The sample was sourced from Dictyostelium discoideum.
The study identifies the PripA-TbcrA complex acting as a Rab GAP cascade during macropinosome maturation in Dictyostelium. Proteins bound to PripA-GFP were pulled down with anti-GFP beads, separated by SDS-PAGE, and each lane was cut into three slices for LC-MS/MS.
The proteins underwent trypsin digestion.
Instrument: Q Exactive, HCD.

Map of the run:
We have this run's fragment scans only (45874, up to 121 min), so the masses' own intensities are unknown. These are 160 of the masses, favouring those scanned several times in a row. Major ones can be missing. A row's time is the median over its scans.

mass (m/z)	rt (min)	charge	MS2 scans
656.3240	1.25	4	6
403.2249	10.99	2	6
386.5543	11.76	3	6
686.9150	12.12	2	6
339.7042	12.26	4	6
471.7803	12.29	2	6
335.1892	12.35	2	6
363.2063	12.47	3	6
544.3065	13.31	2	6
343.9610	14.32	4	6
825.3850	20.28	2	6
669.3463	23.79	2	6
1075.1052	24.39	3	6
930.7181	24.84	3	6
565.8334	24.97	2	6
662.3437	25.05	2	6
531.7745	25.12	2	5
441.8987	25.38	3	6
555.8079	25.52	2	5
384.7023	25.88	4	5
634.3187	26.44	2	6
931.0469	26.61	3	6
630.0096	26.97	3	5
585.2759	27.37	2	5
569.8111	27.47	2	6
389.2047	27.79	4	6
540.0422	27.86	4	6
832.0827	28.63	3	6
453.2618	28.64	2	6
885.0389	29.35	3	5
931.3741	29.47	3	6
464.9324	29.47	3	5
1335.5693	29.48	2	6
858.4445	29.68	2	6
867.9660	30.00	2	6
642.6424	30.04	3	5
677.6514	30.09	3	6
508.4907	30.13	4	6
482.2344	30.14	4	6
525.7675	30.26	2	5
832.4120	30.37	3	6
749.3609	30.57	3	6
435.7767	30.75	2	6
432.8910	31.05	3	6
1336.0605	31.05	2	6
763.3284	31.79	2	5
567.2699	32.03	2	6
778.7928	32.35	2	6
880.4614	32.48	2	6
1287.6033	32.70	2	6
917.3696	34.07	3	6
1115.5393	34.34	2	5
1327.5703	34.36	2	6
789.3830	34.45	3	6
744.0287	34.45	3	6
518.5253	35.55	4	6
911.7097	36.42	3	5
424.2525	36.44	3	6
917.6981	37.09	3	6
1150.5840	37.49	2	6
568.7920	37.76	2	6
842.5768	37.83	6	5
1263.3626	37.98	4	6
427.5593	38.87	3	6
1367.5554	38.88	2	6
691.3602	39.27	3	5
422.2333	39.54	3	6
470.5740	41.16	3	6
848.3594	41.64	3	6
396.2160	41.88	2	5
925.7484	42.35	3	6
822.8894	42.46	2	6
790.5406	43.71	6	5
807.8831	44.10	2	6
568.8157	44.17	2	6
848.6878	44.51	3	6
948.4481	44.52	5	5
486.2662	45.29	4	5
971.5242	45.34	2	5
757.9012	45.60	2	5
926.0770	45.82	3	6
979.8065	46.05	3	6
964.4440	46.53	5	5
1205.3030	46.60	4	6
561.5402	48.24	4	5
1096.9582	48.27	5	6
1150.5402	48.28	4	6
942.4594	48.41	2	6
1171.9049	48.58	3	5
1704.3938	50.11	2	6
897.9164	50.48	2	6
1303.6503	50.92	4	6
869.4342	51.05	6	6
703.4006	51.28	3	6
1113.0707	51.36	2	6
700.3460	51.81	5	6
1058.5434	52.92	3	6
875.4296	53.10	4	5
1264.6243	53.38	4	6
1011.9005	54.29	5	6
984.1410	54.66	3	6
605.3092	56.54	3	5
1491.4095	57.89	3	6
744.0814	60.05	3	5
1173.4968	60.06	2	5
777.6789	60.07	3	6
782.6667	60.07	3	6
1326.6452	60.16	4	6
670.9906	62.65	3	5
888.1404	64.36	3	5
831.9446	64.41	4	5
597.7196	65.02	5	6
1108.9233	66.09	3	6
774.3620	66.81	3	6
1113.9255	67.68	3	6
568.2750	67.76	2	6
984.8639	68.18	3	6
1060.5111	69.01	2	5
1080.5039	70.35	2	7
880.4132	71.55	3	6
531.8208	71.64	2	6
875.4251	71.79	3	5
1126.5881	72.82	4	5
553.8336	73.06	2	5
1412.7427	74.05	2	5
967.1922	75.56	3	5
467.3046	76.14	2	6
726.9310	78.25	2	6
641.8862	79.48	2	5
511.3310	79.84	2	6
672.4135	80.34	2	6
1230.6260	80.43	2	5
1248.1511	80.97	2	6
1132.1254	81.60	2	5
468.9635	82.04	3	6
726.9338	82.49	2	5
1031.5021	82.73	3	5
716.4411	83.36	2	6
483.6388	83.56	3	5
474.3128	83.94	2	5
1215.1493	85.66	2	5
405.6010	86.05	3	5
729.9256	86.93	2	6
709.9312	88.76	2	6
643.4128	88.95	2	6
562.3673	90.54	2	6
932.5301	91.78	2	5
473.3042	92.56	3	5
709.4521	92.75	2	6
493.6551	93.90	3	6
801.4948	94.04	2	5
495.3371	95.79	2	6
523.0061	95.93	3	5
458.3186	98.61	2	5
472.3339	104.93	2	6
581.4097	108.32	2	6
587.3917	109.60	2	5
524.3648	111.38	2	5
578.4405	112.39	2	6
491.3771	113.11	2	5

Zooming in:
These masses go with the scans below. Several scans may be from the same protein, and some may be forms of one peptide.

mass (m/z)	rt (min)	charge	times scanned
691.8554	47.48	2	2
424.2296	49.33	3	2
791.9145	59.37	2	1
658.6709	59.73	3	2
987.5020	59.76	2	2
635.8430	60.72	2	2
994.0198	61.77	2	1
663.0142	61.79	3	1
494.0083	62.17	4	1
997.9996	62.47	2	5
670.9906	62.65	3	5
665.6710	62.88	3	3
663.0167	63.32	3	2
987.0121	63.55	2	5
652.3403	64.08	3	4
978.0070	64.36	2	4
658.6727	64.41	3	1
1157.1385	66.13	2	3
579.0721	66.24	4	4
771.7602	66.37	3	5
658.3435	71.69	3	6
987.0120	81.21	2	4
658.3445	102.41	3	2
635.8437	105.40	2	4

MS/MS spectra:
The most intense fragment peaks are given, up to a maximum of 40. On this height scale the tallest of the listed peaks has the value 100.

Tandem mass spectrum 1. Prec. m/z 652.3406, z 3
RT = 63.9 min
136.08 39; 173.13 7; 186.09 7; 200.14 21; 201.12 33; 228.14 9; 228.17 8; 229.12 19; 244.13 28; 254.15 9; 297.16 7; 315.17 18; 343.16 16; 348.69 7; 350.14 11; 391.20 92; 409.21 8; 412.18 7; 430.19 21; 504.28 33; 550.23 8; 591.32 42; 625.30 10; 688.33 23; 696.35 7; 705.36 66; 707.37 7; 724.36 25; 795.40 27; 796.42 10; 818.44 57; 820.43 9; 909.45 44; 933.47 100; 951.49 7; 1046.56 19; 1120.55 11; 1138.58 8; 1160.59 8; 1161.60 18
Interpreted peaks: -
Plausible peptides: no confident match

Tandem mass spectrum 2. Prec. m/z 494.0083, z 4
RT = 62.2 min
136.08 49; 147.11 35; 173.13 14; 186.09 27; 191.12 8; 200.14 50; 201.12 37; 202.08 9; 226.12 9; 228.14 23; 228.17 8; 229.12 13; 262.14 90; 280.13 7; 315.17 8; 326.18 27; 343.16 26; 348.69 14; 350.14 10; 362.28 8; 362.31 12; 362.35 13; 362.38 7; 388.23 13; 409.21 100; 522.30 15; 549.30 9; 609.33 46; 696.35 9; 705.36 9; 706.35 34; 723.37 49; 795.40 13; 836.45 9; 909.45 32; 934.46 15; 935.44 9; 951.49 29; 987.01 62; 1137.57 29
Interpreted peaks:
| m/z | ion |
|---|---|
| 147.11 | y1+ +K |
| 262.14 | y2+ +D |
| 409.21 | y3+ +F |
| 522.30 | y4+ +L |
| 609.33 | y5+ +S |
| 723.37 | y6+ +N |
| 836.45 | y7+ +I |
| 951.49 | y8+ +D |
| 228.17 | b2+ +VK |
| 795.40 | b7+ |
| 909.45 | b8+ +N |
| 1137.57 | b10+ +ID |
| 705.36 | y6-H2O+ |
| 934.46 | y8-NH3+ |
| 706.35 | b6-H2O+ |
| 987.01 | parent++ |
| 173.13 | SL-CO internal |
| 186.09 | AN internal |
| 200.14 | NI-CO internal |
| 201.12 | SL internal |
| 202.08 | NS internal |
| 228.14 | NI internal |
| 229.12 | ID internal |
| 315.17 | KEG internal |
| 343.16 | NID internal |
| 350.14 | EGY internal |
| 136.08 | immonium Y |
Plausible peptides:
#1 VKEGYFANIDINSLFDK | very high, 99%
From: PH domain-containing protein DDB_G0275795 (DDB_G0275795, Q1ZXL0)

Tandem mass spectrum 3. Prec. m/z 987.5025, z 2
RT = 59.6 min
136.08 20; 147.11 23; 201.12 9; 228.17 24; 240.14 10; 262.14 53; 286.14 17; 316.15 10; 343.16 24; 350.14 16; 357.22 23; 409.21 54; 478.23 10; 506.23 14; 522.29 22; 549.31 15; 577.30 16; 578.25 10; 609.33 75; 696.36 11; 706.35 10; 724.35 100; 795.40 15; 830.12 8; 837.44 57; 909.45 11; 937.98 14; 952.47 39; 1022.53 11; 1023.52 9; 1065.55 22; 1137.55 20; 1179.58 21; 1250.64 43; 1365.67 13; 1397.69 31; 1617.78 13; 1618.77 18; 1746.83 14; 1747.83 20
Against scan 2, the neutral mass is about 0.99 Da heavier. Shared peaks include scan 2's b7+, b8+, b10+, y1+, y2+, y3+, y4+ and y5+. Shifted by that mass: that scan's y7+ to 837.44, y8+ to 952.47.
Interpreted peaks:
| m/z | ion |
|---|---|
| 147.11 | y1+ +K |
| 262.14 | y2+ +D |
| 409.21 | y3+ +F |
| 522.29 | y4+ +L |
| 609.33 | y5+ +S |
| 837.44 | y7+ +IN[+0.9840] |
| 952.47 | y8+ +D |
| 1065.55 | y9+ +I |
| 1179.58 | y10+ +N |
| 1397.69 | y12+ +FA |
| 1617.78 | y14+ +GY |
| 1746.83 | y15+ +E |
| 937.98 | y16++ +K |
| 228.17 | b2+ +VK |
| 357.22 | b3+ +E |
| 577.30 | b5+ +GY |
| 795.40 | b7+ +FA |
| 909.45 | b8+ +N |
| 1022.53 | b9+ +I |
| 1137.55 | b10+ +D |
| 1250.64 | b11+ +I |
| 1365.67 | b12+ +N[+0.9840] |
| 706.35 | b6-H2O+ |
| 549.31 | a5+ |
| 201.12 | SL internal |
| 316.15 | IN[+0.9840]S internal |
| 343.16 | NID internal |
| 350.14 | EGY internal |
| 478.23 | KEGY internal |
| 136.08 | immonium Y |
| 1618.77 | y14+ 13C |
| 1747.83 | y15+ 13C |
Plausible peptides:
#1 VKEGYFANIDIN[+0.9840]SLFDK | very high, 99%
From: PH domain-containing protein DDB_G0275795 (DDB_G0275795, Q1ZXL0)

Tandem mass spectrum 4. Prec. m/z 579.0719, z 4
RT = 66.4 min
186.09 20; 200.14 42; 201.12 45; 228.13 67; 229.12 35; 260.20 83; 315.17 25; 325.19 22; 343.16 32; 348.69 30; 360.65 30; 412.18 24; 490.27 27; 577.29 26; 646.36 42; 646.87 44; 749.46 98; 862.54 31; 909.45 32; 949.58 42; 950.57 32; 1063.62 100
Compared with scan 2, this peptide measures about 340.25 Da heavier. Recurring here: that scan's b8+. Moved by the same mass: that scan's y3+ to 749.46 (y6+ here), y4+ to 862.54 (y7+ here), y5+ to 949.58 (y8+ here), y6+ to 1063.62 (y9+ here).
Interpreted peaks:
| m/z | ion |
|---|---|
| 260.20 | y2+ +IK |
| 749.46 | y6+ |
| 862.54 | y7+ +L |
| 949.58 | y8+ +S |
| 1063.62 | y9+ +N |
| 646.36 | y11++ +DI |
| 577.29 | b5+ |
| 909.45 | b8+ +FAN |
| 186.09 | AN internal |
| 200.14 | NI-CO internal |
| 201.12 | SL internal |
| 228.13 | NI internal |
| 229.12 | ID internal |
| 315.17 | KEG internal |
| 343.16 | NID internal |
| 490.27 | FDKV internal |
Plausible peptides:
#1 VKEGYFANIDINSLFDKVIK | high, 90%
From: PH domain-containing protein DDB_G0275795 (DDB_G0275795, Q1ZXL0)

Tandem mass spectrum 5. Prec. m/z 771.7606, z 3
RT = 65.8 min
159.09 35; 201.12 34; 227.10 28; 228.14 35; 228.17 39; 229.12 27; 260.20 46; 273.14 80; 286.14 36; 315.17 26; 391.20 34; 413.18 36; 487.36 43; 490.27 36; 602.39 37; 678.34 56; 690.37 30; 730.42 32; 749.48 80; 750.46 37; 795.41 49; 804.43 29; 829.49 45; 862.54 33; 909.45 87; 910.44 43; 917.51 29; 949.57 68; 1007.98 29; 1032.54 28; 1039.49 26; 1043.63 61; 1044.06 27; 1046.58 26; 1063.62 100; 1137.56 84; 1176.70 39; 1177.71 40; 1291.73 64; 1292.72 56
The same neutral mass as scan 4, in a different charge state. The peaks in common include scan 4's b8+, y2+, y7+, y8+ and y9+.
Interpreted peaks:
| m/z | ion |
|---|---|
| 260.20 | y2+ +IK |
| 487.36 | y4+ +KV |
| 602.39 | y5+ +D |
| 862.54 | y7+ +LF |
| 949.57 | y8+ +S |
| 1063.62 | y9+ +N |
| 1176.70 | y10+ +I |
| 1291.73 | y11+ +D |
| 228.17 | b2+ +VK |
| 795.41 | b7+ |
| 909.45 | b8+ +N |
| 1137.56 | b10+ +ID |
| 1046.58 | y9-NH3+ |
| 201.12 | SL internal |
| 228.14 | NI internal |
| 229.12 | ID internal |
| 315.17 | KEG internal |
| 391.20 | FDK internal |
| 490.27 | FDKV internal |
| 1177.71 | y10+ 13C |
Plausible peptides:
#1 VKEGYFANIDINSLFDKVIK | very high, 99%
From: PH domain-containing protein DDB_G0275795 (DDB_G0275795, Q1ZXL0)

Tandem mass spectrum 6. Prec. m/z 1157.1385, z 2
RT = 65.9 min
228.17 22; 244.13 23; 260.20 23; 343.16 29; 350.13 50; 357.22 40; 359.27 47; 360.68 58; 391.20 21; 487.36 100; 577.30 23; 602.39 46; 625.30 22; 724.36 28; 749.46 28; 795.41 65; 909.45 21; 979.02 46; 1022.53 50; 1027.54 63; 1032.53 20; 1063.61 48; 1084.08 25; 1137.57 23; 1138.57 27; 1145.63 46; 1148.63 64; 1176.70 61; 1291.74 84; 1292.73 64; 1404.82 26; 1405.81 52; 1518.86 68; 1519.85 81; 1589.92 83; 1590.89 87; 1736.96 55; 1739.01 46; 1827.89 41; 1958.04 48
The same neutral mass as scan 5, at another charge and at about the same time. Shared peaks include that scan's b8+, b10+, y2+, y4+, y5+, y9+, y10+ and y11+.
Interpreted peaks:
| m/z | ion |
|---|---|
| 260.20 | y2+ +IK |
| 359.27 | y3+ +V |
| 487.36 | y4+ +K |
| 602.39 | y5+ +D |
| 749.46 | y6+ +F |
| 1063.61 | y9+ +NSL |
| 1176.70 | y10+ +I |
| 1291.74 | y11+ +D |
| 1404.82 | y12+ +I |
| 1518.86 | y13+ +N |
| 1589.92 | y14+ +A |
| 1736.96 | y15+ +F |
| 979.02 | y17++ +GY |
| 228.17 | b2+ +VK |
| 357.22 | b3+ +E |
| 577.30 | b5+ +GY |
| 724.36 | b6+ +F |
| 795.41 | b7+ +A |
| 909.45 | b8+ +N |
| 1022.53 | b9+ +I |
| 1137.57 | b10+ +D |
| 1027.54 | b18++ |
| 1084.08 | b19++ +I |
| 1148.63 | parent-NH3++ |
| 244.13 | DK internal |
| 343.16 | NID internal |
| 350.13 | EGY internal |
| 391.20 | FDK internal |
| 1138.57 | b10+ 13C |
| 1519.85 | y13+ 13C |
Plausible peptides:
#1 VKEGYFANIDINSLFDKVIK | very high, 99%
From: PH domain-containing protein DDB_G0275795 (DDB_G0275795, Q1ZXL0)

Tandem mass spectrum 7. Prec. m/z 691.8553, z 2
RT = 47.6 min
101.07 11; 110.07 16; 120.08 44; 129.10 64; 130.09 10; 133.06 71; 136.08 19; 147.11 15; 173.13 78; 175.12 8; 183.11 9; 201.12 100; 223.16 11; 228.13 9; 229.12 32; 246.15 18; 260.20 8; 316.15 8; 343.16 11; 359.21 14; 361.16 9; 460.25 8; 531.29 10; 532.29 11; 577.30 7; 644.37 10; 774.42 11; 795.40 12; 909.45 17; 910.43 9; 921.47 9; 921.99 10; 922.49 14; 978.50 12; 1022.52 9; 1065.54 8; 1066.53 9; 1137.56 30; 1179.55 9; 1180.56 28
Against scan 2, this peptide measures about 590.31 Da lighter. Recurring here: scan 2's b7+, b8+ and b10+. Moved by the same mass: that scan's y6+ to 133.06 (y1+ here), y7+ to 246.15 (y2+ here).
Interpreted peaks:
| m/z | ion |
|---|---|
| 133.06 | y1+ +N |
| 246.15 | y2+ +I |
| 577.30 | b5+ |
| 795.40 | b7+ +FA |
| 909.45 | b8+ +N |
| 1022.52 | b9+ +I |
| 1137.56 | b10+ +D |
| 228.13 | y2-H2O+ |
| 229.12 | y2-NH3+ |
| 343.16 | y3-H2O+ |
| 120.08 | immonium F |
| 136.08 | immonium Y |
Plausible peptides:
#1 VKEGYFANIDIN | very high, 99%
From: PH domain-containing protein DDB_G0275795 (DDB_G0275795, Q1ZXL0)

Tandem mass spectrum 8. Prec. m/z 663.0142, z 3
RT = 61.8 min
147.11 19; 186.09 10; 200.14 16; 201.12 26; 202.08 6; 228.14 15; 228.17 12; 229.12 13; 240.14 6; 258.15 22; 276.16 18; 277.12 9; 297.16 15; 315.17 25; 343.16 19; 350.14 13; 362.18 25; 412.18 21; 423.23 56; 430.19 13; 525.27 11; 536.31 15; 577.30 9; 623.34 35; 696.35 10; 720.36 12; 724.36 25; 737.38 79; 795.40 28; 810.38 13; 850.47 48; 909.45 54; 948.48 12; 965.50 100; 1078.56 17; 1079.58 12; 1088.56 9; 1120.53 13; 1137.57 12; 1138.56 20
Interpreted peaks: -
Plausible peptides: no confident match

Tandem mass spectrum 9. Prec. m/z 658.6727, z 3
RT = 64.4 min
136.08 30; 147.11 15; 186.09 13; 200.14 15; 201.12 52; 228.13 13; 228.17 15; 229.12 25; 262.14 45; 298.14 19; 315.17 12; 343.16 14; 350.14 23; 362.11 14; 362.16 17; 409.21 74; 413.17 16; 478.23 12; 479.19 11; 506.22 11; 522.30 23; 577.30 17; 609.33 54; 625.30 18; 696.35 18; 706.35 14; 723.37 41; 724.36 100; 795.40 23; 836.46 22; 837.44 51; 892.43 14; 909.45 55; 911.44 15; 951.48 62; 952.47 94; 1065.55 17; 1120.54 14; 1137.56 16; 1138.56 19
Same neutral mass as scan 3, at another charge, but 5 min later. Shared peaks include scan 3's y1+, y2+, y3+, y4+, y5+, y7+, y8+ and y9+.
Interpreted peaks:
| m/z | ion |
|---|---|
| 147.11 | y1+ +K |
| 262.14 | y2+ +D |
| 409.21 | y3+ +F |
| 522.30 | y4+ +L |
| 609.33 | y5+ +S |
| 837.44 | y7+ +IN[+0.9840] |
| 952.47 | y8+ +D |
| 1065.55 | y9+ +I |
| 228.17 | b2+ +VK |
| 577.30 | b5+ +EGY |
| 724.36 | b6+ +F |
| 795.40 | b7+ +A |
| 909.45 | b8+ +N |
| 1137.56 | b10+ +ID |
| 706.35 | b6-H2O+ |
| 892.43 | b8-NH3+ |
| 1120.54 | b10-NH3+ |
| 186.09 | AN internal |
| 200.14 | NI-CO internal |
| 201.12 | SL internal |
| 228.13 | NI internal |
| 229.12 | ID internal |
| 315.17 | KEG internal |
| 343.16 | NID internal |
| 350.14 | EGY internal |
| 478.23 | KEGY internal |
| 136.08 | immonium Y |
| 1138.56 | b10+ 13C |
Plausible peptides:
#1 VKEGYFANIDIN[+0.9840]SLFDK | high, 85%
From: PH domain-containing protein DDB_G0275795 (DDB_G0275795, Q1ZXL0)

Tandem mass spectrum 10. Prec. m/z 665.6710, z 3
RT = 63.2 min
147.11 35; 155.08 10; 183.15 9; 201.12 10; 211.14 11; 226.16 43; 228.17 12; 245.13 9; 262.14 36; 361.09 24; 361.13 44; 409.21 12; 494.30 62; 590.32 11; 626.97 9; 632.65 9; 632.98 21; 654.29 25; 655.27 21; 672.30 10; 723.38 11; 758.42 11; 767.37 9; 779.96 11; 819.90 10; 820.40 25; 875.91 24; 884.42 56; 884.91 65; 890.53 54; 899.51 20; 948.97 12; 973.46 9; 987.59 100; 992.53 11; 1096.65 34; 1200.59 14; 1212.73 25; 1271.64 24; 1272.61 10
Relative to scan 2, this peptide measures about 21.99 Da heavier. Shared peaks include scan 2's b2+, y1+, y2+, y3+ and y6+. Moved by the same mass: that scan's y8+ to 973.46.
Interpreted peaks:
| m/z | ion |
|---|---|
| 147.11 | y1+ +K |
| 262.14 | y2+ +D |
| 409.21 | y3+ +F |
| 723.38 | y6+ +NSL |
| 973.46 | y8+ +D[+21.9819]I |
| 1200.59 | y10+ +NI |
| 1271.64 | y11+ +A |
| 819.90 | y14++ +GYF |
| 884.42 | y15++ +E |
| 228.17 | b2+ +VK |
| 1272.61 | b11+ |
| 875.91 | y15-NH3++ |
| 211.14 | b2-NH3+ |
Plausible peptides:
#1 VKEGYFANIDINSLFDK + a sodium ion in place of a proton (+21.982 Da) (site open) | high, 90%
From: PH domain-containing protein DDB_G0275795 (DDB_G0275795, Q1ZXL0)

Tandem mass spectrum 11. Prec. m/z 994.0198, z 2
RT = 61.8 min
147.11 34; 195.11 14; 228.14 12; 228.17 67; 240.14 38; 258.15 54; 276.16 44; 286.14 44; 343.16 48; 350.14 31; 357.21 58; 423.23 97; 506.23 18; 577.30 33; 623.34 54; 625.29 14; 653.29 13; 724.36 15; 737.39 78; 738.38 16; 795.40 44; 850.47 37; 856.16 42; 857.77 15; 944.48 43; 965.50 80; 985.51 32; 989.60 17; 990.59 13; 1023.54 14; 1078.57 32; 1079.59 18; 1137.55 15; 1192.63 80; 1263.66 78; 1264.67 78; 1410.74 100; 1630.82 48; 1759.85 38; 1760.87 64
Interpreted peaks: -
Plausible peptides: no peptide assigned

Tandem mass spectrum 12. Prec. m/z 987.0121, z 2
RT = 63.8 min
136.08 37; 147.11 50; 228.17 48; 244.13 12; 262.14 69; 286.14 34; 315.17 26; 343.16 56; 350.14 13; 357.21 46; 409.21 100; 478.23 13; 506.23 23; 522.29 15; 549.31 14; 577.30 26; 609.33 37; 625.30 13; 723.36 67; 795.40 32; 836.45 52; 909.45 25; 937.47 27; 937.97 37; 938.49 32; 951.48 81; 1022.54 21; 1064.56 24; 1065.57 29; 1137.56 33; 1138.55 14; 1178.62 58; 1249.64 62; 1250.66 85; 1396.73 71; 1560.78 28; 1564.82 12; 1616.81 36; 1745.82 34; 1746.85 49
Same neutral mass as scan 2, in a different charge state, but 2 min later. Shared peaks include scan 2's y1+, y2+, y3+, y4+, y5+, y6+, y7+ and y8+.
Interpreted peaks:
| m/z | ion |
|---|---|
| 147.11 | y1+ +K |
| 262.14 | y2+ +D |
| 409.21 | y3+ +F |
| 522.29 | y4+ +L |
| 609.33 | y5+ +S |
| 723.36 | y6+ +N |
| 836.45 | y7+ +I |
| 951.48 | y8+ +D |
| 1064.56 | y9+ +I |
| 1178.62 | y10+ +N |
| 1249.64 | y11+ +A |
| 1396.73 | y12+ +F |
| 1616.81 | y14+ +GY |
| 1745.82 | y15+ +E |
| 937.47 | y16++ +K |
| 228.17 | b2+ +VK |
| 357.21 | b3+ +E |
| 577.30 | b5+ +GY |
| 795.40 | b7+ +FA |
| 909.45 | b8+ +N |
| 1022.54 | b9+ +I |
| 1137.56 | b10+ +D |
| 1250.66 | b11+ +I |
| 1564.82 | b14+ +NSL |
| 244.13 | y2-H2O+ |
| 549.31 | a5+ |
| 315.17 | KEG internal |
| 343.16 | NID internal |
| 350.14 | EGY internal |
| 478.23 | KEGY internal |
| 136.08 | immonium Y |
| 937.97 | y16++ 13C |
| 1065.57 | y9+ 13C |
Plausible peptides:
#1 VKEGYFANIDINSLFDK | very high, 99%
From: PH domain-containing protein DDB_G0275795 (DDB_G0275795, Q1ZXL0)

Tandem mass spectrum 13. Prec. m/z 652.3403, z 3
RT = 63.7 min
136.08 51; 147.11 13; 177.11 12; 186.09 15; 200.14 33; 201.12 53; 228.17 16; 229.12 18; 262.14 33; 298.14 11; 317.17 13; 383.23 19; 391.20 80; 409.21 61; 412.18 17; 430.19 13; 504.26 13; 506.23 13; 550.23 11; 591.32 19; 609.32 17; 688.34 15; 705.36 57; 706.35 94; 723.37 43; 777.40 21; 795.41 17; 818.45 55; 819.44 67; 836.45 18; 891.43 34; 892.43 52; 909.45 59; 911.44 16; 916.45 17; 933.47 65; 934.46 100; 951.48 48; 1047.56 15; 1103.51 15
Interpreted peaks: -
Plausible peptides: unknown

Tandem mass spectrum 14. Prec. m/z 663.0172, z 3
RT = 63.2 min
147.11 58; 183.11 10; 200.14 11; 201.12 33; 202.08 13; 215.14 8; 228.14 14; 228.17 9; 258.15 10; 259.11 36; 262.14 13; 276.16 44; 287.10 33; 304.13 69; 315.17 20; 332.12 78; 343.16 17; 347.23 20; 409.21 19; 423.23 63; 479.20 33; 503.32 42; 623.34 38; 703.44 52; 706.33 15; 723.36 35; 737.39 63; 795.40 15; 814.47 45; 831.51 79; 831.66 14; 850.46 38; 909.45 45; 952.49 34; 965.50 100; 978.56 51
Interpreted peaks: -
Plausible peptides: not identified

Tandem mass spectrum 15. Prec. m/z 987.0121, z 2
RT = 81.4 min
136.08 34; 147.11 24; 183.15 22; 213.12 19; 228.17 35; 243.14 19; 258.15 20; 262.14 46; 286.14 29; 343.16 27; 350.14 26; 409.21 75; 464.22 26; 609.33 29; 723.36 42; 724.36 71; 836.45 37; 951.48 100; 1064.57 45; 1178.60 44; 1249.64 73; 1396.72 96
Same precursor as scan 12, but 18 min later. Shared peaks include that scan's y5+, y6+, y7+, y8+, y9+, y10+, y11+ and y12+.
Interpreted peaks:
| m/z | ion |
|---|---|
| 147.11 | y1+ +K |
| 262.14 | y2+ +D |
| 409.21 | y3+ +F |
| 609.33 | y5+ +SL |
| 723.36 | y6+ +N |
| 836.45 | y7+ +I |
| 951.48 | y8+ +D |
| 1064.57 | y9+ +I |
| 1178.60 | y10+ +N |
| 1249.64 | y11+ +A |
| 1396.72 | y12+ +F |
| 228.17 | b2+ +VK |
| 724.36 | b6+ |
| 258.15 | KE internal |
| 343.16 | NID internal |
| 350.14 | EGY internal |
| 136.08 | immonium Y |
Plausible peptides:
#1 VKEGYFANIDINSLFDK | very high, 99%
From: PH domain-containing protein DDB_G0275795 (DDB_G0275795, Q1ZXL0)

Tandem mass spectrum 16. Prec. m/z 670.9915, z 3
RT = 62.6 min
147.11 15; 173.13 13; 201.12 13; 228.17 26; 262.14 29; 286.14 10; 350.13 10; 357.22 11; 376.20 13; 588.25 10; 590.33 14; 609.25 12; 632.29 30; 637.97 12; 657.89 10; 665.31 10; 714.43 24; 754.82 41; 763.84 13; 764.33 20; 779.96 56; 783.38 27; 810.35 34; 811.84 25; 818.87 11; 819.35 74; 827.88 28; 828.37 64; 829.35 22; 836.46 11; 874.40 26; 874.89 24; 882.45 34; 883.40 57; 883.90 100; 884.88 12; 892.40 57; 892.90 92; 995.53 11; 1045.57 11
Interpreted peaks:
| m/z | ion |
|---|---|
| 147.11 | y1+ +K |
| 262.14 | y2+ +D |
| 836.46 | y7+ |
| 827.88 | y14++ |
| 892.40 | y15++ +E |
| 637.97 | y16+++ +K |
| 228.17 | b2+ +VK |
| 357.22 | b3+ +E |
| 588.25 | b10++ |
| 818.87 | y14-H2O++ |
| 883.40 | y15-H2O++ |
| 665.31 | parent-NH3+++ |
| 350.13 | EGY internal |
| 883.90 | y15-H2O++ 13C |
| 892.90 | y15++ 13C |
Plausible peptides:
#1 VKEGYFANIDINSLFDK, carrying a calcium ion in place of two protons (+37.947 Da) at an undetermined site | very low, 30%
From: PH domain-containing protein DDB_G0275795 (DDB_G0275795, Q1ZXL0), if the peptide is right

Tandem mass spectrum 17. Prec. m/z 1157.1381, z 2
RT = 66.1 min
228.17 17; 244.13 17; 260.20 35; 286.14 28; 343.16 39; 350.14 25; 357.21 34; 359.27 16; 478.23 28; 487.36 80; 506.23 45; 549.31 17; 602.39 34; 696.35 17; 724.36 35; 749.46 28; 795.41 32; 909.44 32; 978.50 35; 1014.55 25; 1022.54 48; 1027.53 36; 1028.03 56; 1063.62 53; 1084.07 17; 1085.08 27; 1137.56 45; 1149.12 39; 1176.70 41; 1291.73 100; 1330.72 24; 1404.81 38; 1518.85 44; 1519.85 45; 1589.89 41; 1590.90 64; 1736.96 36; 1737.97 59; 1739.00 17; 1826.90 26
The same precursor as scan 6 and at about the same time. Shared peaks include scan 6's y6+, y9+, y10+, y11+, y12+, y13+, y14+ and y15+.
Interpreted peaks:
| m/z | ion |
|---|---|
| 260.20 | y2+ +IK |
| 359.27 | y3+ +V |
| 487.36 | y4+ +K |
| 602.39 | y5+ +D |
| 749.46 | y6+ +F |
| 1063.62 | y9+ +NSL |
| 1176.70 | y10+ +I |
| 1291.73 | y11+ +D |
| 1404.81 | y12+ +I |
| 1518.85 | y13+ +N |
| 1589.89 | y14+ +A |
| 1736.96 | y15+ +F |
| 228.17 | b2+ +VK |
| 357.21 | b3+ +E |
| 724.36 | b6+ +GYF |
| 795.41 | b7+ +A |
| 909.44 | b8+ +N |
| 1022.54 | b9+ +I |
| 1137.56 | b10+ +D |
| 1826.90 | b16+ |
| 1027.53 | b18++ +KV |
| 1084.07 | b19++ +I |
| 244.13 | DK internal |
| 343.16 | NID internal |
| 350.14 | EGY internal |
| 478.23 | KEGY internal |
| 1028.03 | b18++ 13C |
| 1519.85 | y13+ 13C |
| 1590.90 | y14+ 13C |
| 1737.97 | y15+ 13C |
Plausible peptides:
#1 VKEGYFANIDINSLFDKVIK | very high, 99%
From: PH domain-containing protein DDB_G0275795 (DDB_G0275795, Q1ZXL0)

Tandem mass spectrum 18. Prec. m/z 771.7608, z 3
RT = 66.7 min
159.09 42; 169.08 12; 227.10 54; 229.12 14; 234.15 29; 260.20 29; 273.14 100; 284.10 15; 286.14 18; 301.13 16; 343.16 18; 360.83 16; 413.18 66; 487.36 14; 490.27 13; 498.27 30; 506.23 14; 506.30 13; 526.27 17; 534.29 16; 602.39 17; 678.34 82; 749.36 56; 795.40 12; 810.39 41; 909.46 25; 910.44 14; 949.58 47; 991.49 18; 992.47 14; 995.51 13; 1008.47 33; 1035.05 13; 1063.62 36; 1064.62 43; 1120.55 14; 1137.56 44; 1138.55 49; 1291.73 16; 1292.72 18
The same precursor as scan 5. Recurring here: that scan's b8+, b10+, y2+, y4+, y5+, y8+, y9+ and y11+.
Interpreted peaks:
| m/z | ion |
|---|---|
| 260.20 | y2+ +IK |
| 487.36 | y4+ +KV |
| 602.39 | y5+ +D |
| 949.58 | y8+ +SLF |
| 1063.62 | y9+ +N |
| 1291.73 | y11+ +DI |
| 795.40 | b7+ |
| 909.46 | b8+ +N |
| 1137.56 | b10+ +ID |
| 1035.05 | y18-NH3++ |
| 1120.55 | b10-NH3+ |
| 343.16 | NID internal |
| 490.27 | FDKV internal |
| 1064.62 | y9+ 13C |
| 1138.55 | b10+ 13C |
| 1292.72 | y11+ 13C |
Plausible peptides:
#1 VKEGYFANIDINSLFDKVIK | high, 90%
From: PH domain-containing protein DDB_G0275795 (DDB_G0275795, Q1ZXL0)

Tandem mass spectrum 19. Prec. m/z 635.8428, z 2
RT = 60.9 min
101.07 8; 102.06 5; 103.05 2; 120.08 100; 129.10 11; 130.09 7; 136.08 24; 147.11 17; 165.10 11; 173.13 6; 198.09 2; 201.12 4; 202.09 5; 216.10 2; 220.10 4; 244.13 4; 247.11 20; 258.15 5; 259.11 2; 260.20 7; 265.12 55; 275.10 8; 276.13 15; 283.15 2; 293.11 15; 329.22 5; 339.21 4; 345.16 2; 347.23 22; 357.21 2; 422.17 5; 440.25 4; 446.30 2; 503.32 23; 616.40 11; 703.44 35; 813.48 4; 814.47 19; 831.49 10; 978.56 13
Interpreted peaks:
| m/z | ion |
|---|---|
| 147.11 | y1+ +K |
| 260.20 | y2+ +I |
| 347.23 | y3+ +S |
| 446.30 | y4+ +V |
| 503.32 | y5+ +G |
| 616.40 | y6+ +L |
| 703.44 | y7+ +S |
| 831.49 | y8+ +Q |
| 978.56 | y9+ +F |
| 293.11 | b2+ +EY |
| 129.10 | y1-H2O+ |
| 130.09 | y1-NH3+ |
| 329.22 | y3-H2O+ |
| 813.48 | y8-H2O+ |
| 814.47 | y8-NH3+ |
| 275.10 | b2-H2O+ |
| 422.17 | b3-H2O+ |
| 102.06 | a1+ |
| 265.12 | a2+ |
| 173.13 | SL-CO internal |
| 198.09 | QS-H2O internal |
| 201.12 | SL internal |
| 216.10 | QS internal |
| 244.13 | GVS internal |
| 258.15 | SLG internal |
| 276.13 | FQ internal |
| 357.21 | SLGV internal |
| 101.07 | immonium Q |
| 120.08 | immonium F |
| 136.08 | immonium Y |
Plausible peptides:
#1 EYFQSLGVSIK | very high, 99%
From: PH domain-containing protein DDB_G0275795 (DDB_G0275795, Q1ZXL0)

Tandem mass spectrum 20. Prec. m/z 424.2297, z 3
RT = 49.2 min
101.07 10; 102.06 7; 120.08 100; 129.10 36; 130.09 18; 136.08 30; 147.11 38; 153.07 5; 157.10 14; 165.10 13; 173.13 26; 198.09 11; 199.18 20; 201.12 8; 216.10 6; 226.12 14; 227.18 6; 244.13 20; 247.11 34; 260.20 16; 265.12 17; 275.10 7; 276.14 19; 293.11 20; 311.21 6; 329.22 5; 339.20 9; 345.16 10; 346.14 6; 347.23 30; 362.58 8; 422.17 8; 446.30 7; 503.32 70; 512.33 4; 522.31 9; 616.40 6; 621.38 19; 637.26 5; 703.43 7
The same neutral mass as scan 19, in a different charge state, but 12 min earlier. Recurring here: scan 19's b2+, y1+, y2+, y3+, y4+, y5+, y6+ and y7+.
Interpreted peaks:
| m/z | ion |
|---|---|
| 147.11 | y1+ +K |
| 260.20 | y2+ +I |
| 347.23 | y3+ +S |
| 446.30 | y4+ +V |
| 503.32 | y5+ +G |
| 616.40 | y6+ +L |
| 703.43 | y7+ +S |
| 293.11 | b2+ +EY |
| 129.10 | y1-H2O+ |
| 130.09 | y1-NH3+ |
| 329.22 | y3-H2O+ |
| 275.10 | b2-H2O+ |
| 422.17 | b3-H2O+ |
| 637.26 | b5-H2O+ |
| 102.06 | a1+ |
| 265.12 | a2+ |
| 157.10 | GV internal |
| 173.13 | SL-CO internal |
| 198.09 | QS-H2O internal |
| 201.12 | SL internal |
| 216.10 | QS internal |
| 226.12 | GVS-H2O internal |
| 244.13 | GVS internal |
| 276.14 | FQ internal |
| 101.07 | immonium Q |
| 120.08 | immonium F |
| 136.08 | immonium Y |
Plausible peptides:
#1 EYFQSLGVSIK | very high, 99%
From: PH domain-containing protein DDB_G0275795 (DDB_G0275795, Q1ZXL0)

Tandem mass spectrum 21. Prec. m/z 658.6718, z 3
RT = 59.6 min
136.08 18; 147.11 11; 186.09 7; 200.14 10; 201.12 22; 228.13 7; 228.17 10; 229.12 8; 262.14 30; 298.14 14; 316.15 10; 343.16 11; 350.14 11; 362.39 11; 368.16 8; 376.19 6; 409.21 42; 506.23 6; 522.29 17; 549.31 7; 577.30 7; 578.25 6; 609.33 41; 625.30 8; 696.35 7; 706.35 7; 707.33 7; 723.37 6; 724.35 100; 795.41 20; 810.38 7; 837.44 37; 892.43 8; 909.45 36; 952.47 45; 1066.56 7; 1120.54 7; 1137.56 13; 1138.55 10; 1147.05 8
The same precursor as scan 9, but 5 min earlier. Shared peaks include scan 9's b10+, y1+, y2+, y3+, y4+, y5+, y7+ and y8+.
Interpreted peaks:
| m/z | ion |
|---|---|
| 147.11 | y1+ +K |
| 262.14 | y2+ +D |
| 409.21 | y3+ +F |
| 522.29 | y4+ +L |
| 609.33 | y5+ +S |
| 837.44 | y7+ +IN[+0.9840] |
| 952.47 | y8+ +D |
| 228.17 | b2+ +VK |
| 577.30 | b5+ +EGY |
| 795.41 | b7+ +FA |
| 909.45 | b8+ +N |
| 1137.56 | b10+ +ID |
| 892.43 | b8-NH3+ |
| 1120.54 | b10-NH3+ |
| 549.31 | a5+ |
| 186.09 | AN internal |
| 200.14 | NI-CO internal |
| 201.12 | SL internal |
| 228.13 | NI internal |
| 229.12 | ID internal |
| 298.14 | IN[+0.9840]S-H2O internal |
| 316.15 | IN[+0.9840]S internal |
| 343.16 | NID internal |
| 350.14 | EGY internal |
| 368.16 | GYF internal |
| 376.19 | LFD internal |
| 136.08 | immonium Y |
Plausible peptides:
#1 VKEGYFANIDIN[+0.9840]SLFDK | very high, 98%
From: PH domain-containing protein DDB_G0275795 (DDB_G0275795, Q1ZXL0)

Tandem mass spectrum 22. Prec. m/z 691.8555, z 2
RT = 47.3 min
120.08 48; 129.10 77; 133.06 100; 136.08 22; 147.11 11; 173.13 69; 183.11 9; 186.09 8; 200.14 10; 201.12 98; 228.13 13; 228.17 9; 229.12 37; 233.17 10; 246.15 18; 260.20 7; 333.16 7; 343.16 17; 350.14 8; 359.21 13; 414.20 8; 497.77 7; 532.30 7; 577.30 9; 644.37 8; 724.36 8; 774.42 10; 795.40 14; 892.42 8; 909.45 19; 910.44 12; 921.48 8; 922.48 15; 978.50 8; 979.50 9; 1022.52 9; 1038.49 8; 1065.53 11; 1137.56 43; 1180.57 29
Same precursor as scan 7 and at about the same time. Shared peaks include that scan's b5+, b7+, b8+, b9+, b10+, y1+ and y2+.
Interpreted peaks:
| m/z | ion |
|---|---|
| 133.06 | y1+ +N |
| 246.15 | y2+ +I |
| 228.17 | b2+ +VK |
| 577.30 | b5+ +EGY |
| 724.36 | b6+ +F |
| 795.40 | b7+ +A |
| 909.45 | b8+ +N |
| 1022.52 | b9+ +I |
| 1137.56 | b10+ +D |
| 228.13 | y2-H2O+ |
| 229.12 | y2-NH3+ |
| 343.16 | y3-H2O+ |
| 892.42 | b8-NH3+ |
| 186.09 | AN internal |
| 333.16 | FAN internal |
| 350.14 | EGY internal |
| 414.20 | ANID internal |
| 120.08 | immonium F |
| 136.08 | immonium Y |
Plausible peptides:
#1 VKEGYFANIDIN | very high, 99%
From: PH domain-containing protein DDB_G0275795 (DDB_G0275795, Q1ZXL0)

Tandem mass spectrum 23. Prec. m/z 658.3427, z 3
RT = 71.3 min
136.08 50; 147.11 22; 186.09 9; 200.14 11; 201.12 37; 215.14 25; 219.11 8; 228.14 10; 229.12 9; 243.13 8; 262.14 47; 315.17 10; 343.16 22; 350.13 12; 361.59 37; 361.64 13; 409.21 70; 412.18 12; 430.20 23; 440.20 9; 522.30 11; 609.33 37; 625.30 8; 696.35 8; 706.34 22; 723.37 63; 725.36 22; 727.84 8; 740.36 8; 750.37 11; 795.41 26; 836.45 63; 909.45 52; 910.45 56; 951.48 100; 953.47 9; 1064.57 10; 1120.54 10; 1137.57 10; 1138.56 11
Same neutral mass as scan 2, in a different charge state, but 9 min later. The peaks in common include that scan's y1+, y2+, y3+, y4+, y5+, y6+, y7+ and y8+.
Interpreted peaks:
| m/z | ion |
|---|---|
| 147.11 | y1+ +K |
| 262.14 | y2+ +D |
| 409.21 | y3+ +F |
| 522.30 | y4+ +L |
| 609.33 | y5+ +S |
| 723.37 | y6+ +N |
| 836.45 | y7+ +I |
| 951.48 | y8+ +D |
| 1064.57 | y9+ +I |
| 795.41 | b7+ |
| 909.45 | b8+ +N |
| 1137.57 | b10+ +ID |
| 1120.54 | b10-NH3+ |
| 186.09 | AN internal |
| 200.14 | NI-CO internal |
| 201.12 | SL internal |
| 219.11 | FA internal |
| 228.14 | NI internal |
| 229.12 | ID internal |
| 315.17 | KEG internal |
| 343.16 | NID internal |
| 350.13 | EGY internal |
| 430.20 | DINS internal |
| 136.08 | immonium Y |
| 910.45 | b8+ 13C |
Plausible peptides:
#1 VKEGYFANIDINSLFDK | very high, 99%
From: PH domain-containing protein DDB_G0275795 (DDB_G0275795, Q1ZXL0)

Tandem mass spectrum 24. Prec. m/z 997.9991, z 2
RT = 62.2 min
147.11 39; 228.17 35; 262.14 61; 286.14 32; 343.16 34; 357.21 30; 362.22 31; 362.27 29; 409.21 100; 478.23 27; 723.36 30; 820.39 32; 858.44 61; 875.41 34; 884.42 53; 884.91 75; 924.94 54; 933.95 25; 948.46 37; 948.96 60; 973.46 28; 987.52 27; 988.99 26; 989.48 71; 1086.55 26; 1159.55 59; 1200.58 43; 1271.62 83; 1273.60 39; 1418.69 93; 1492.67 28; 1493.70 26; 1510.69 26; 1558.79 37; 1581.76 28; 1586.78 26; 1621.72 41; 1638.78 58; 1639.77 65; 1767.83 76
The same neutral mass as scan 10, in a different charge state. Recurring here: scan 10's y1+, y2+, y3+, y6+, y8+, y10+, y11+ and y15++.
Interpreted peaks:
| m/z | ion |
|---|---|
| 147.11 | y1+ +K |
| 262.14 | y2+ +D |
| 409.21 | y3+ +F |
| 723.36 | y6+ +NSL |
| 973.46 | y8+ +D[+21.9819]I |
| 1086.55 | y9+ +I |
| 1200.58 | y10+ +N |
| 1271.62 | y11+ +A |
| 1418.69 | y12+ +F |
| 1581.76 | y13+ +Y |
| 1638.78 | y14+ +G |
| 1767.83 | y15+ +E |
| 884.42 | y15++ |
| 948.46 | y16++ +K |
| 228.17 | b2+ +VK |
| 357.21 | b3+ +E |
| 1159.55 | b10+ |
| 1586.78 | b14+ |
| 924.94 | b16++ +FD |
| 478.23 | y8-H2O++ |
| 875.41 | y15-H2O++ |
| 858.44 | b15-H2O++ |
| 1558.79 | a14+ |
| 988.99 | parent-H2O++ |
| 989.48 | parent-NH3++ |
| 948.96 | y16++ 13C |
Plausible peptides:
#1 VKEGYFANIDINSLFDK with a sodium ion in place of a proton (+21.982 Da); the site is not settled | high, 90%
From: PH domain-containing protein DDB_G0275795 (DDB_G0275795, Q1ZXL0)

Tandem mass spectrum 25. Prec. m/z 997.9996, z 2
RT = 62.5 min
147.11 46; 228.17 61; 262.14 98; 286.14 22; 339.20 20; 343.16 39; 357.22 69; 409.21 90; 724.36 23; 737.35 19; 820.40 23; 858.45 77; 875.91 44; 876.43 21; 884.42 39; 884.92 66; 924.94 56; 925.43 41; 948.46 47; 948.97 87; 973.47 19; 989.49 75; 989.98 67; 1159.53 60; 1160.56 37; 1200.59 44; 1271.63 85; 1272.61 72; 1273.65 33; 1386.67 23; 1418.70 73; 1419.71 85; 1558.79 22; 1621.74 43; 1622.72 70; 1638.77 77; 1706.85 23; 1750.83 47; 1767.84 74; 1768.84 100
Same precursor as scan 24 and at about the same time. The peaks in common include scan 24's y8+, y10+, y11+, y12+, y14+, y15+, y15++ and y16++.
Interpreted peaks:
| m/z | ion |
|---|---|
| 147.11 | y1+ +K |
| 262.14 | y2+ +D |
| 409.21 | y3+ +F |
| 973.47 | y8+ |
| 1200.59 | y10+ +NI |
| 1271.63 | y11+ +A |
| 1418.70 | y12+ +F |
| 1638.77 | y14+ +GY |
| 1767.84 | y15+ +E |
| 884.42 | y15++ |
| 948.46 | y16++ +K |
| 228.17 | b2+ +VK |
| 357.22 | b3+ +E |
| 724.36 | b6+ +GYF |
| 1159.53 | b10+ |
| 1386.67 | b12+ +IN |
| 737.35 | b13++ +S |
| 924.94 | b16++ +LFD |
| 1621.74 | y14-NH3+ |
| 875.91 | y15-NH3++ |
| 339.20 | b3-H2O+ |
| 989.49 | parent-NH3++ |
| 884.92 | y15++ 13C |
| 948.97 | y16++ 13C |
| 1419.71 | y12+ 13C |
| 1768.84 | y15+ 13C |
Plausible peptides:
#1 VKEGYFANIDINSLFDK and a sodium ion in place of a proton (+21.982 Da), position not fixed by the fragments | high, 90%
From: PH domain-containing protein DDB_G0275795 (DDB_G0275795, Q1ZXL0)

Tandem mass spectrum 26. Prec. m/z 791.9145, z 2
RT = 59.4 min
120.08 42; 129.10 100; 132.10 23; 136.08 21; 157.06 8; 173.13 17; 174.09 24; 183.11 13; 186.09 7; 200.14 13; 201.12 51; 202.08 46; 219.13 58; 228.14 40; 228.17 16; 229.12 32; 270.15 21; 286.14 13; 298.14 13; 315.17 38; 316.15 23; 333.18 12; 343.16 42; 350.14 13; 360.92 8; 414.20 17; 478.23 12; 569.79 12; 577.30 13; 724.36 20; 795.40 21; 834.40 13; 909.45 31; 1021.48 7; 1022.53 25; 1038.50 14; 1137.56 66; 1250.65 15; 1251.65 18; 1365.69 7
Relative to scan 22, this peptide measures about 200.12 Da heavier. Recurring here: that scan's b2+, b5+, b6+, b7+, b8+, b9+ and b10+. Shifted by that mass: that scan's y1+ to 333.18 (y3+ here).
Interpreted peaks:
| m/z | ion |
|---|---|
| 132.10 | y1+ +L |
| 219.13 | y2+ +S |
| 333.18 | y3+ +N |
| 228.17 | b2+ +VK |
| 577.30 | b5+ +EGY |
| 724.36 | b6+ +F |
| 795.40 | b7+ +A |
| 909.45 | b8+ +N |
| 1022.53 | b9+ +I |
| 1137.56 | b10+ +D |
| 1250.65 | b11+ +I |
| 201.12 | y2-H2O+ |
| 315.17 | y3-H2O+ |
| 316.15 | y3-NH3+ |
| 174.09 | NS-CO internal |
| 186.09 | AN internal |
| 200.14 | NI-CO internal |
| 202.08 | NS internal |
| 228.14 | NI internal |
| 229.12 | ID internal |
| 343.16 | NID internal |
| 350.14 | EGY internal |
| 414.20 | ANID internal |
| 478.23 | KEGY internal |
| 120.08 | immonium F |
| 136.08 | immonium Y |
| 1251.65 | b11+ 13C |
Plausible peptides:
#1 VKEGYFANIDINSL | very high, 99%
From: PH domain-containing protein DDB_G0275795 (DDB_G0275795, Q1ZXL0)

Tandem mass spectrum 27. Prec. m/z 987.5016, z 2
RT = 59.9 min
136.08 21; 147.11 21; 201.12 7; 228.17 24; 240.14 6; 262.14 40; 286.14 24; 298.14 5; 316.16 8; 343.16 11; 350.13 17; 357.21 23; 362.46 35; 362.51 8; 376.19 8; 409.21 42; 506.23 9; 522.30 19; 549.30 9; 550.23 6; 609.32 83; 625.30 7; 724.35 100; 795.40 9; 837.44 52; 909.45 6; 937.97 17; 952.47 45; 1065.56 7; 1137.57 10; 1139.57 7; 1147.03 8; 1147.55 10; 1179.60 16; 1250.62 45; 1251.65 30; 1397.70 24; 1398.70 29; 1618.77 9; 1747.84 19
The same precursor as scan 3 and at about the same time. The peaks in common include scan 3's y4+, y5+, y7+, y8+, y9+, y10+, y12+ and y16++.
Interpreted peaks:
| m/z | ion |
|---|---|
| 147.11 | y1+ +K |
| 262.14 | y2+ +D |
| 409.21 | y3+ +F |
| 522.30 | y4+ +L |
| 609.32 | y5+ +S |
| 837.44 | y7+ +IN[+0.9840] |
| 952.47 | y8+ +D |
| 1065.56 | y9+ +I |
| 1179.60 | y10+ +N |
| 1397.70 | y12+ +FA |
| 937.97 | y16++ |
| 228.17 | b2+ +VK |
| 357.21 | b3+ +E |
| 724.35 | b6+ +GYF |
| 795.40 | b7+ +A |
| 909.45 | b8+ +N |
| 1137.57 | b10+ +ID |
| 1250.62 | b11+ +I |
| 201.12 | SL internal |
| 343.16 | NID internal |
| 350.13 | EGY internal |
| 376.19 | LFD internal |
| 136.08 | immonium Y |
| 1398.70 | y12+ 13C |
Plausible peptides:
#1 VKEGYFANIDIN[+0.9840]SLFDK | very high, 98%
From: PH domain-containing protein DDB_G0275795 (DDB_G0275795, Q1ZXL0)

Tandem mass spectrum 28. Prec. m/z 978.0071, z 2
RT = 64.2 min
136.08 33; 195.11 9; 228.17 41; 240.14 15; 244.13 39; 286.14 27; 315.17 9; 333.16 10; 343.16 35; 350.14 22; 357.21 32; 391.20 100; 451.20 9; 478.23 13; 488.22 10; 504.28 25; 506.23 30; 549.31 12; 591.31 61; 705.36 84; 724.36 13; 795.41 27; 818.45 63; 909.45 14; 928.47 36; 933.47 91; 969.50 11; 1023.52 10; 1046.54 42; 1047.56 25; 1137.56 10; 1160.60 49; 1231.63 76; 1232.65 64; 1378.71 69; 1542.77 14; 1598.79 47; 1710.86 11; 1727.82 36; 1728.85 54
Compared with scan 2, the neutral mass is about 18.00 Da lighter. Recurring here: that scan's b2+, b7+, b8+ and b10+. Shifted by that mass: that scan's y2+ to 244.13, y3+ to 391.20, y4+ to 504.28, y5+ to 591.31, y6+ to 705.36.
Interpreted peaks:
| m/z | ion |
|---|---|
| 244.13 | y2+ +D[-18.0106]K |
| 391.20 | y3+ +F |
| 504.28 | y4+ +L |
| 591.31 | y5+ +S |
| 705.36 | y6+ +N |
| 818.45 | y7+ +I |
| 933.47 | y8+ +D |
| 1046.54 | y9+ +I |
| 1160.60 | y10+ +N |
| 1231.63 | y11+ +A |
| 1378.71 | y12+ +F |
| 1598.79 | y14+ +GY |
| 1727.82 | y15+ +E |
| 928.47 | y16++ +K |
| 228.17 | b2+ +VK |
| 357.21 | b3+ +E |
| 724.36 | b6+ +GYF |
| 795.41 | b7+ +A |
| 909.45 | b8+ +N |
| 1137.56 | b10+ +ID |
| 315.17 | KEG internal |
| 333.16 | FAN internal |
| 343.16 | NID internal |
| 350.14 | EGY internal |
| 478.23 | KEGY internal |
| 136.08 | immonium Y |
Plausible peptides:
#1 VKEGYFANIDINSLFD[-18.0106]K | high, 90%
From: PH domain-containing protein DDB_G0275795 (DDB_G0275795, Q1ZXL0)

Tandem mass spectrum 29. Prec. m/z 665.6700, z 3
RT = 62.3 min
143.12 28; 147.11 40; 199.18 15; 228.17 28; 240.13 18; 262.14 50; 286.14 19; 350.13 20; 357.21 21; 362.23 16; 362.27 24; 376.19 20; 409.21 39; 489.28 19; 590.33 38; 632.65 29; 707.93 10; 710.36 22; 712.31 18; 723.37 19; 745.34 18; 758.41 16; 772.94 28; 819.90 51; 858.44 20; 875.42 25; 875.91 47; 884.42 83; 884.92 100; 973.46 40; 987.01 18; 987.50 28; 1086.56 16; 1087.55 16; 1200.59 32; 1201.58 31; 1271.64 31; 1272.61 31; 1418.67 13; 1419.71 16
The same precursor as scan 10. Recurring here: that scan's y2+, y3+, y6+, y8+, y10+, y11+, y14++ and y15++.
Interpreted peaks:
| m/z | ion |
|---|---|
| 147.11 | y1+ +K |
| 262.14 | y2+ +D |
| 409.21 | y3+ +F |
| 723.37 | y6+ +NSL |
| 973.46 | y8+ +D[+21.9819]I |
| 1086.56 | y9+ +I |
| 1200.59 | y10+ +N |
| 1271.64 | y11+ +A |
| 819.90 | y14++ +GYF |
| 884.42 | y15++ +E |
| 632.65 | y16+++ +K |
| 228.17 | b2+ +VK |
| 357.21 | b3+ +E |
| 875.42 | y15-H2O++ |
| 875.91 | y15-NH3++ |
| 858.44 | b15-H2O++ |
| 350.13 | EGY internal |
| 884.92 | y15++ 13C |
Plausible peptides:
#1 VKEGYFANIDINSLFDK and a sodium ion in place of a proton (+21.982 Da), position not fixed by the fragments | high, 90%
From: PH domain-containing protein DDB_G0275795 (DDB_G0275795, Q1ZXL0)

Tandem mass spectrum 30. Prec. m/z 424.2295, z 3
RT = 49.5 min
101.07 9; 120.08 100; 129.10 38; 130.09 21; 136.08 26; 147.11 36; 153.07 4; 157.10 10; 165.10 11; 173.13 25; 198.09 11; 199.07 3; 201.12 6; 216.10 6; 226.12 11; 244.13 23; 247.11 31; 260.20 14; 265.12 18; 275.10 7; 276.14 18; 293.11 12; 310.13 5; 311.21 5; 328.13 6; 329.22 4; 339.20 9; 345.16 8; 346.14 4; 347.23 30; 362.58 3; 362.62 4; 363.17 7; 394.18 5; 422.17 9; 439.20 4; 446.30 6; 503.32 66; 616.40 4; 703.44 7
Same precursor as scan 20 and at about the same time. Shared peaks include scan 20's b2+, y1+, y2+, y3+, y4+, y5+, y6+ and y7+.
Interpreted peaks:
| m/z | ion |
|---|---|
| 147.11 | y1+ +K |
| 260.20 | y2+ +I |
| 347.23 | y3+ +S |
| 446.30 | y4+ +V |
| 503.32 | y5+ +G |
| 616.40 | y6+ +L |
| 703.44 | y7+ +S |
| 293.11 | b2+ +EY |
| 129.10 | y1-H2O+ |
| 130.09 | y1-NH3+ |
| 329.22 | y3-H2O+ |
| 275.10 | b2-H2O+ |
| 422.17 | b3-H2O+ |
| 265.12 | a2+ |
| 157.10 | GV internal |
| 173.13 | SL-CO internal |
| 198.09 | QS-H2O internal |
| 201.12 | SL internal |
| 216.10 | QS internal |
| 226.12 | GVS-H2O internal |
| 244.13 | GVS internal |
| 276.14 | FQ internal |
| 345.16 | FQS-H2O internal |
| 363.17 | FQS internal |
| 439.20 | YFQ internal |
| 101.07 | immonium Q |
| 120.08 | immonium F |
| 136.08 | immonium Y |
Plausible peptides:
#1 EYFQSLGVSIK | very high, 99%
From: PH domain-containing protein DDB_G0275795 (DDB_G0275795, Q1ZXL0)

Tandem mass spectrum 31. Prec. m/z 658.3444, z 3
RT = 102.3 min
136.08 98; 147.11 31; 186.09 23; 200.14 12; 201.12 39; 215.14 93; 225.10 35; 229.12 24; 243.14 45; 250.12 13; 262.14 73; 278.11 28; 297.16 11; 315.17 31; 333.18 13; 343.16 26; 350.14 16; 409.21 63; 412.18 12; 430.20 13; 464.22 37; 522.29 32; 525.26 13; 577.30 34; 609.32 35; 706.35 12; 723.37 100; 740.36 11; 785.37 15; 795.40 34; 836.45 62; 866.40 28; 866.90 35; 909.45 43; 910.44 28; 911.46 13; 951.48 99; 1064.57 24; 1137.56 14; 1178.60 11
The same neutral mass as scan 12, in a different charge state, but 38 min later. Shared peaks include that scan's y3+, y4+, y5+, y6+, y7+, y8+, y9+ and y10+.
Interpreted peaks:
| m/z | ion |
|---|---|
| 147.11 | y1+ +K |
| 262.14 | y2+ +D |
| 409.21 | y3+ +F |
| 522.29 | y4+ +L |
| 609.32 | y5+ +S |
| 723.37 | y6+ +N |
| 836.45 | y7+ +I |
| 951.48 | y8+ +D |
| 1064.57 | y9+ +I |
| 1178.60 | y10+ +N |
| 577.30 | b5+ |
| 795.40 | b7+ +FA |
| 909.45 | b8+ +N |
| 1137.56 | b10+ +ID |
| 706.35 | b6-H2O+ |
| 186.09 | AN internal |
| 201.12 | SL internal |
| 229.12 | ID internal |
| 297.16 | KEG-H2O internal |
| 315.17 | KEG internal |
| 343.16 | NID internal |
| 350.14 | EGY internal |
| 430.20 | DINS internal |
| 136.08 | immonium Y |
Plausible peptides:
#1 VKEGYFANIDINSLFDK | very high, 99%
From: PH domain-containing protein DDB_G0275795 (DDB_G0275795, Q1ZXL0)

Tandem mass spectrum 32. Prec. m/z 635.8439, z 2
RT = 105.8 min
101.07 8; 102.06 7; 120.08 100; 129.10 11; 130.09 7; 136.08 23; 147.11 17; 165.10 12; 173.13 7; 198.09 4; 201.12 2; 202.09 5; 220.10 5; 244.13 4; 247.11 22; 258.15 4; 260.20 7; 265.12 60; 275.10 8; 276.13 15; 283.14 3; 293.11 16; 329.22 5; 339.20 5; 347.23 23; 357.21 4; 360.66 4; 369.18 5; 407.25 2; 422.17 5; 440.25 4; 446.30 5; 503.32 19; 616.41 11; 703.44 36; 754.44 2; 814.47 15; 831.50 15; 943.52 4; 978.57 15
Same precursor as scan 19, but 45 min later. Recurring here: scan 19's y2+, y3+, y4+, y5+, y6+, y7+, y8+ and y9+.
Interpreted peaks:
| m/z | ion |
|---|---|
| 147.11 | y1+ +K |
| 260.20 | y2+ +I |
| 347.23 | y3+ +S |
| 446.30 | y4+ +V |
| 503.32 | y5+ +G |
| 616.41 | y6+ +L |
| 703.44 | y7+ +S |
| 831.50 | y8+ +Q |
| 978.57 | y9+ +F |
| 293.11 | b2+ +EY |
| 129.10 | y1-H2O+ |
| 130.09 | y1-NH3+ |
| 329.22 | y3-H2O+ |
| 814.47 | y8-NH3+ |
| 407.25 | y8-H2O++ |
| 275.10 | b2-H2O+ |
| 422.17 | b3-H2O+ |
| 102.06 | a1+ |
| 265.12 | a2+ |
| 173.13 | SL-CO internal |
| 201.12 | SL internal |
| 244.13 | GVS internal |
| 258.15 | SLG internal |
| 276.13 | FQ internal |
| 357.21 | SLGV internal |
| 101.07 | immonium Q |
| 120.08 | immonium F |
| 136.08 | immonium Y |
Plausible peptides:
#1 EYFQSLGVSIK | very high, 99%
From: PH domain-containing protein DDB_G0275795 (DDB_G0275795, Q1ZXL0)

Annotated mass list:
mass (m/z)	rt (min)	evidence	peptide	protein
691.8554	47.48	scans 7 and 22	VKEGYFANIDIN	DDB_G0275795
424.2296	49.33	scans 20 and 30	EYFQSLGVSIK	DDB_G0275795
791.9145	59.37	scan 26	VKEGYFANIDINSL	DDB_G0275795
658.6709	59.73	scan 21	VKEGYFANIDIN[+0.9840]SLFDK	DDB_G0275795
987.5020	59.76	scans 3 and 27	VKEGYFANIDIN[+0.9840]SLFDK	DDB_G0275795
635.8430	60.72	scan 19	EYFQSLGVSIK	DDB_G0275795
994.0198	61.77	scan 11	unknown	-
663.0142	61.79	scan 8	unknown	-
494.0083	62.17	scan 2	VKEGYFANIDINSLFDK	DDB_G0275795
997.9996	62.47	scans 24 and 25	VKEGYFANIDINSLFDK with a sodium ion in place of a proton (+21.982 Da); the site is not settled	DDB_G0275795
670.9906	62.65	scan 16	VKEGYFANIDINSLFDK with a calcium ion in place of two protons (+37.947 Da); the site is not settled (only a guess)	DDB_G0275795, if the peptide is right
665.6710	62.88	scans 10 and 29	VKEGYFANIDINSLFDK with a sodium ion in place of a proton (+21.982 Da); the site is not settled	DDB_G0275795
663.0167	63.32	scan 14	unknown	-
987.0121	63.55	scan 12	VKEGYFANIDINSLFDK	DDB_G0275795
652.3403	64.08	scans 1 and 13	unknown	-
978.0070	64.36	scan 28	VKEGYFANIDINSLFD[-18.0106]K	DDB_G0275795
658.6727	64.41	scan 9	VKEGYFANIDIN[+0.9840]SLFDK	DDB_G0275795
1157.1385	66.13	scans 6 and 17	VKEGYFANIDINSLFDKVIK	DDB_G0275795
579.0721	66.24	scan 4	VKEGYFANIDINSLFDKVIK	DDB_G0275795
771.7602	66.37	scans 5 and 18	VKEGYFANIDINSLFDKVIK	DDB_G0275795
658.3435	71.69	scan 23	VKEGYFANIDINSLFDK	DDB_G0275795
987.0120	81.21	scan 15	VKEGYFANIDINSLFDK	DDB_G0275795
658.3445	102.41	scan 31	VKEGYFANIDINSLFDK	DDB_G0275795
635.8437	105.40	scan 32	EYFQSLGVSIK	DDB_G0275795

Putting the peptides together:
- Scans 2, 3, 4, 5, 6, 7, 9, 10, 12, 15, 17, 18, 19, 20, 21, 22, 23, 24, 25, 26, 27, 28, 29, 30, 31 and 32: 5 peptides of PH domain-containing protein DDB_G0275795 (DDB_G0275795, Q1ZXL0). These scans cover residues 756-766 and 770-789 of its 808 residues. Scan 16 may belong here too.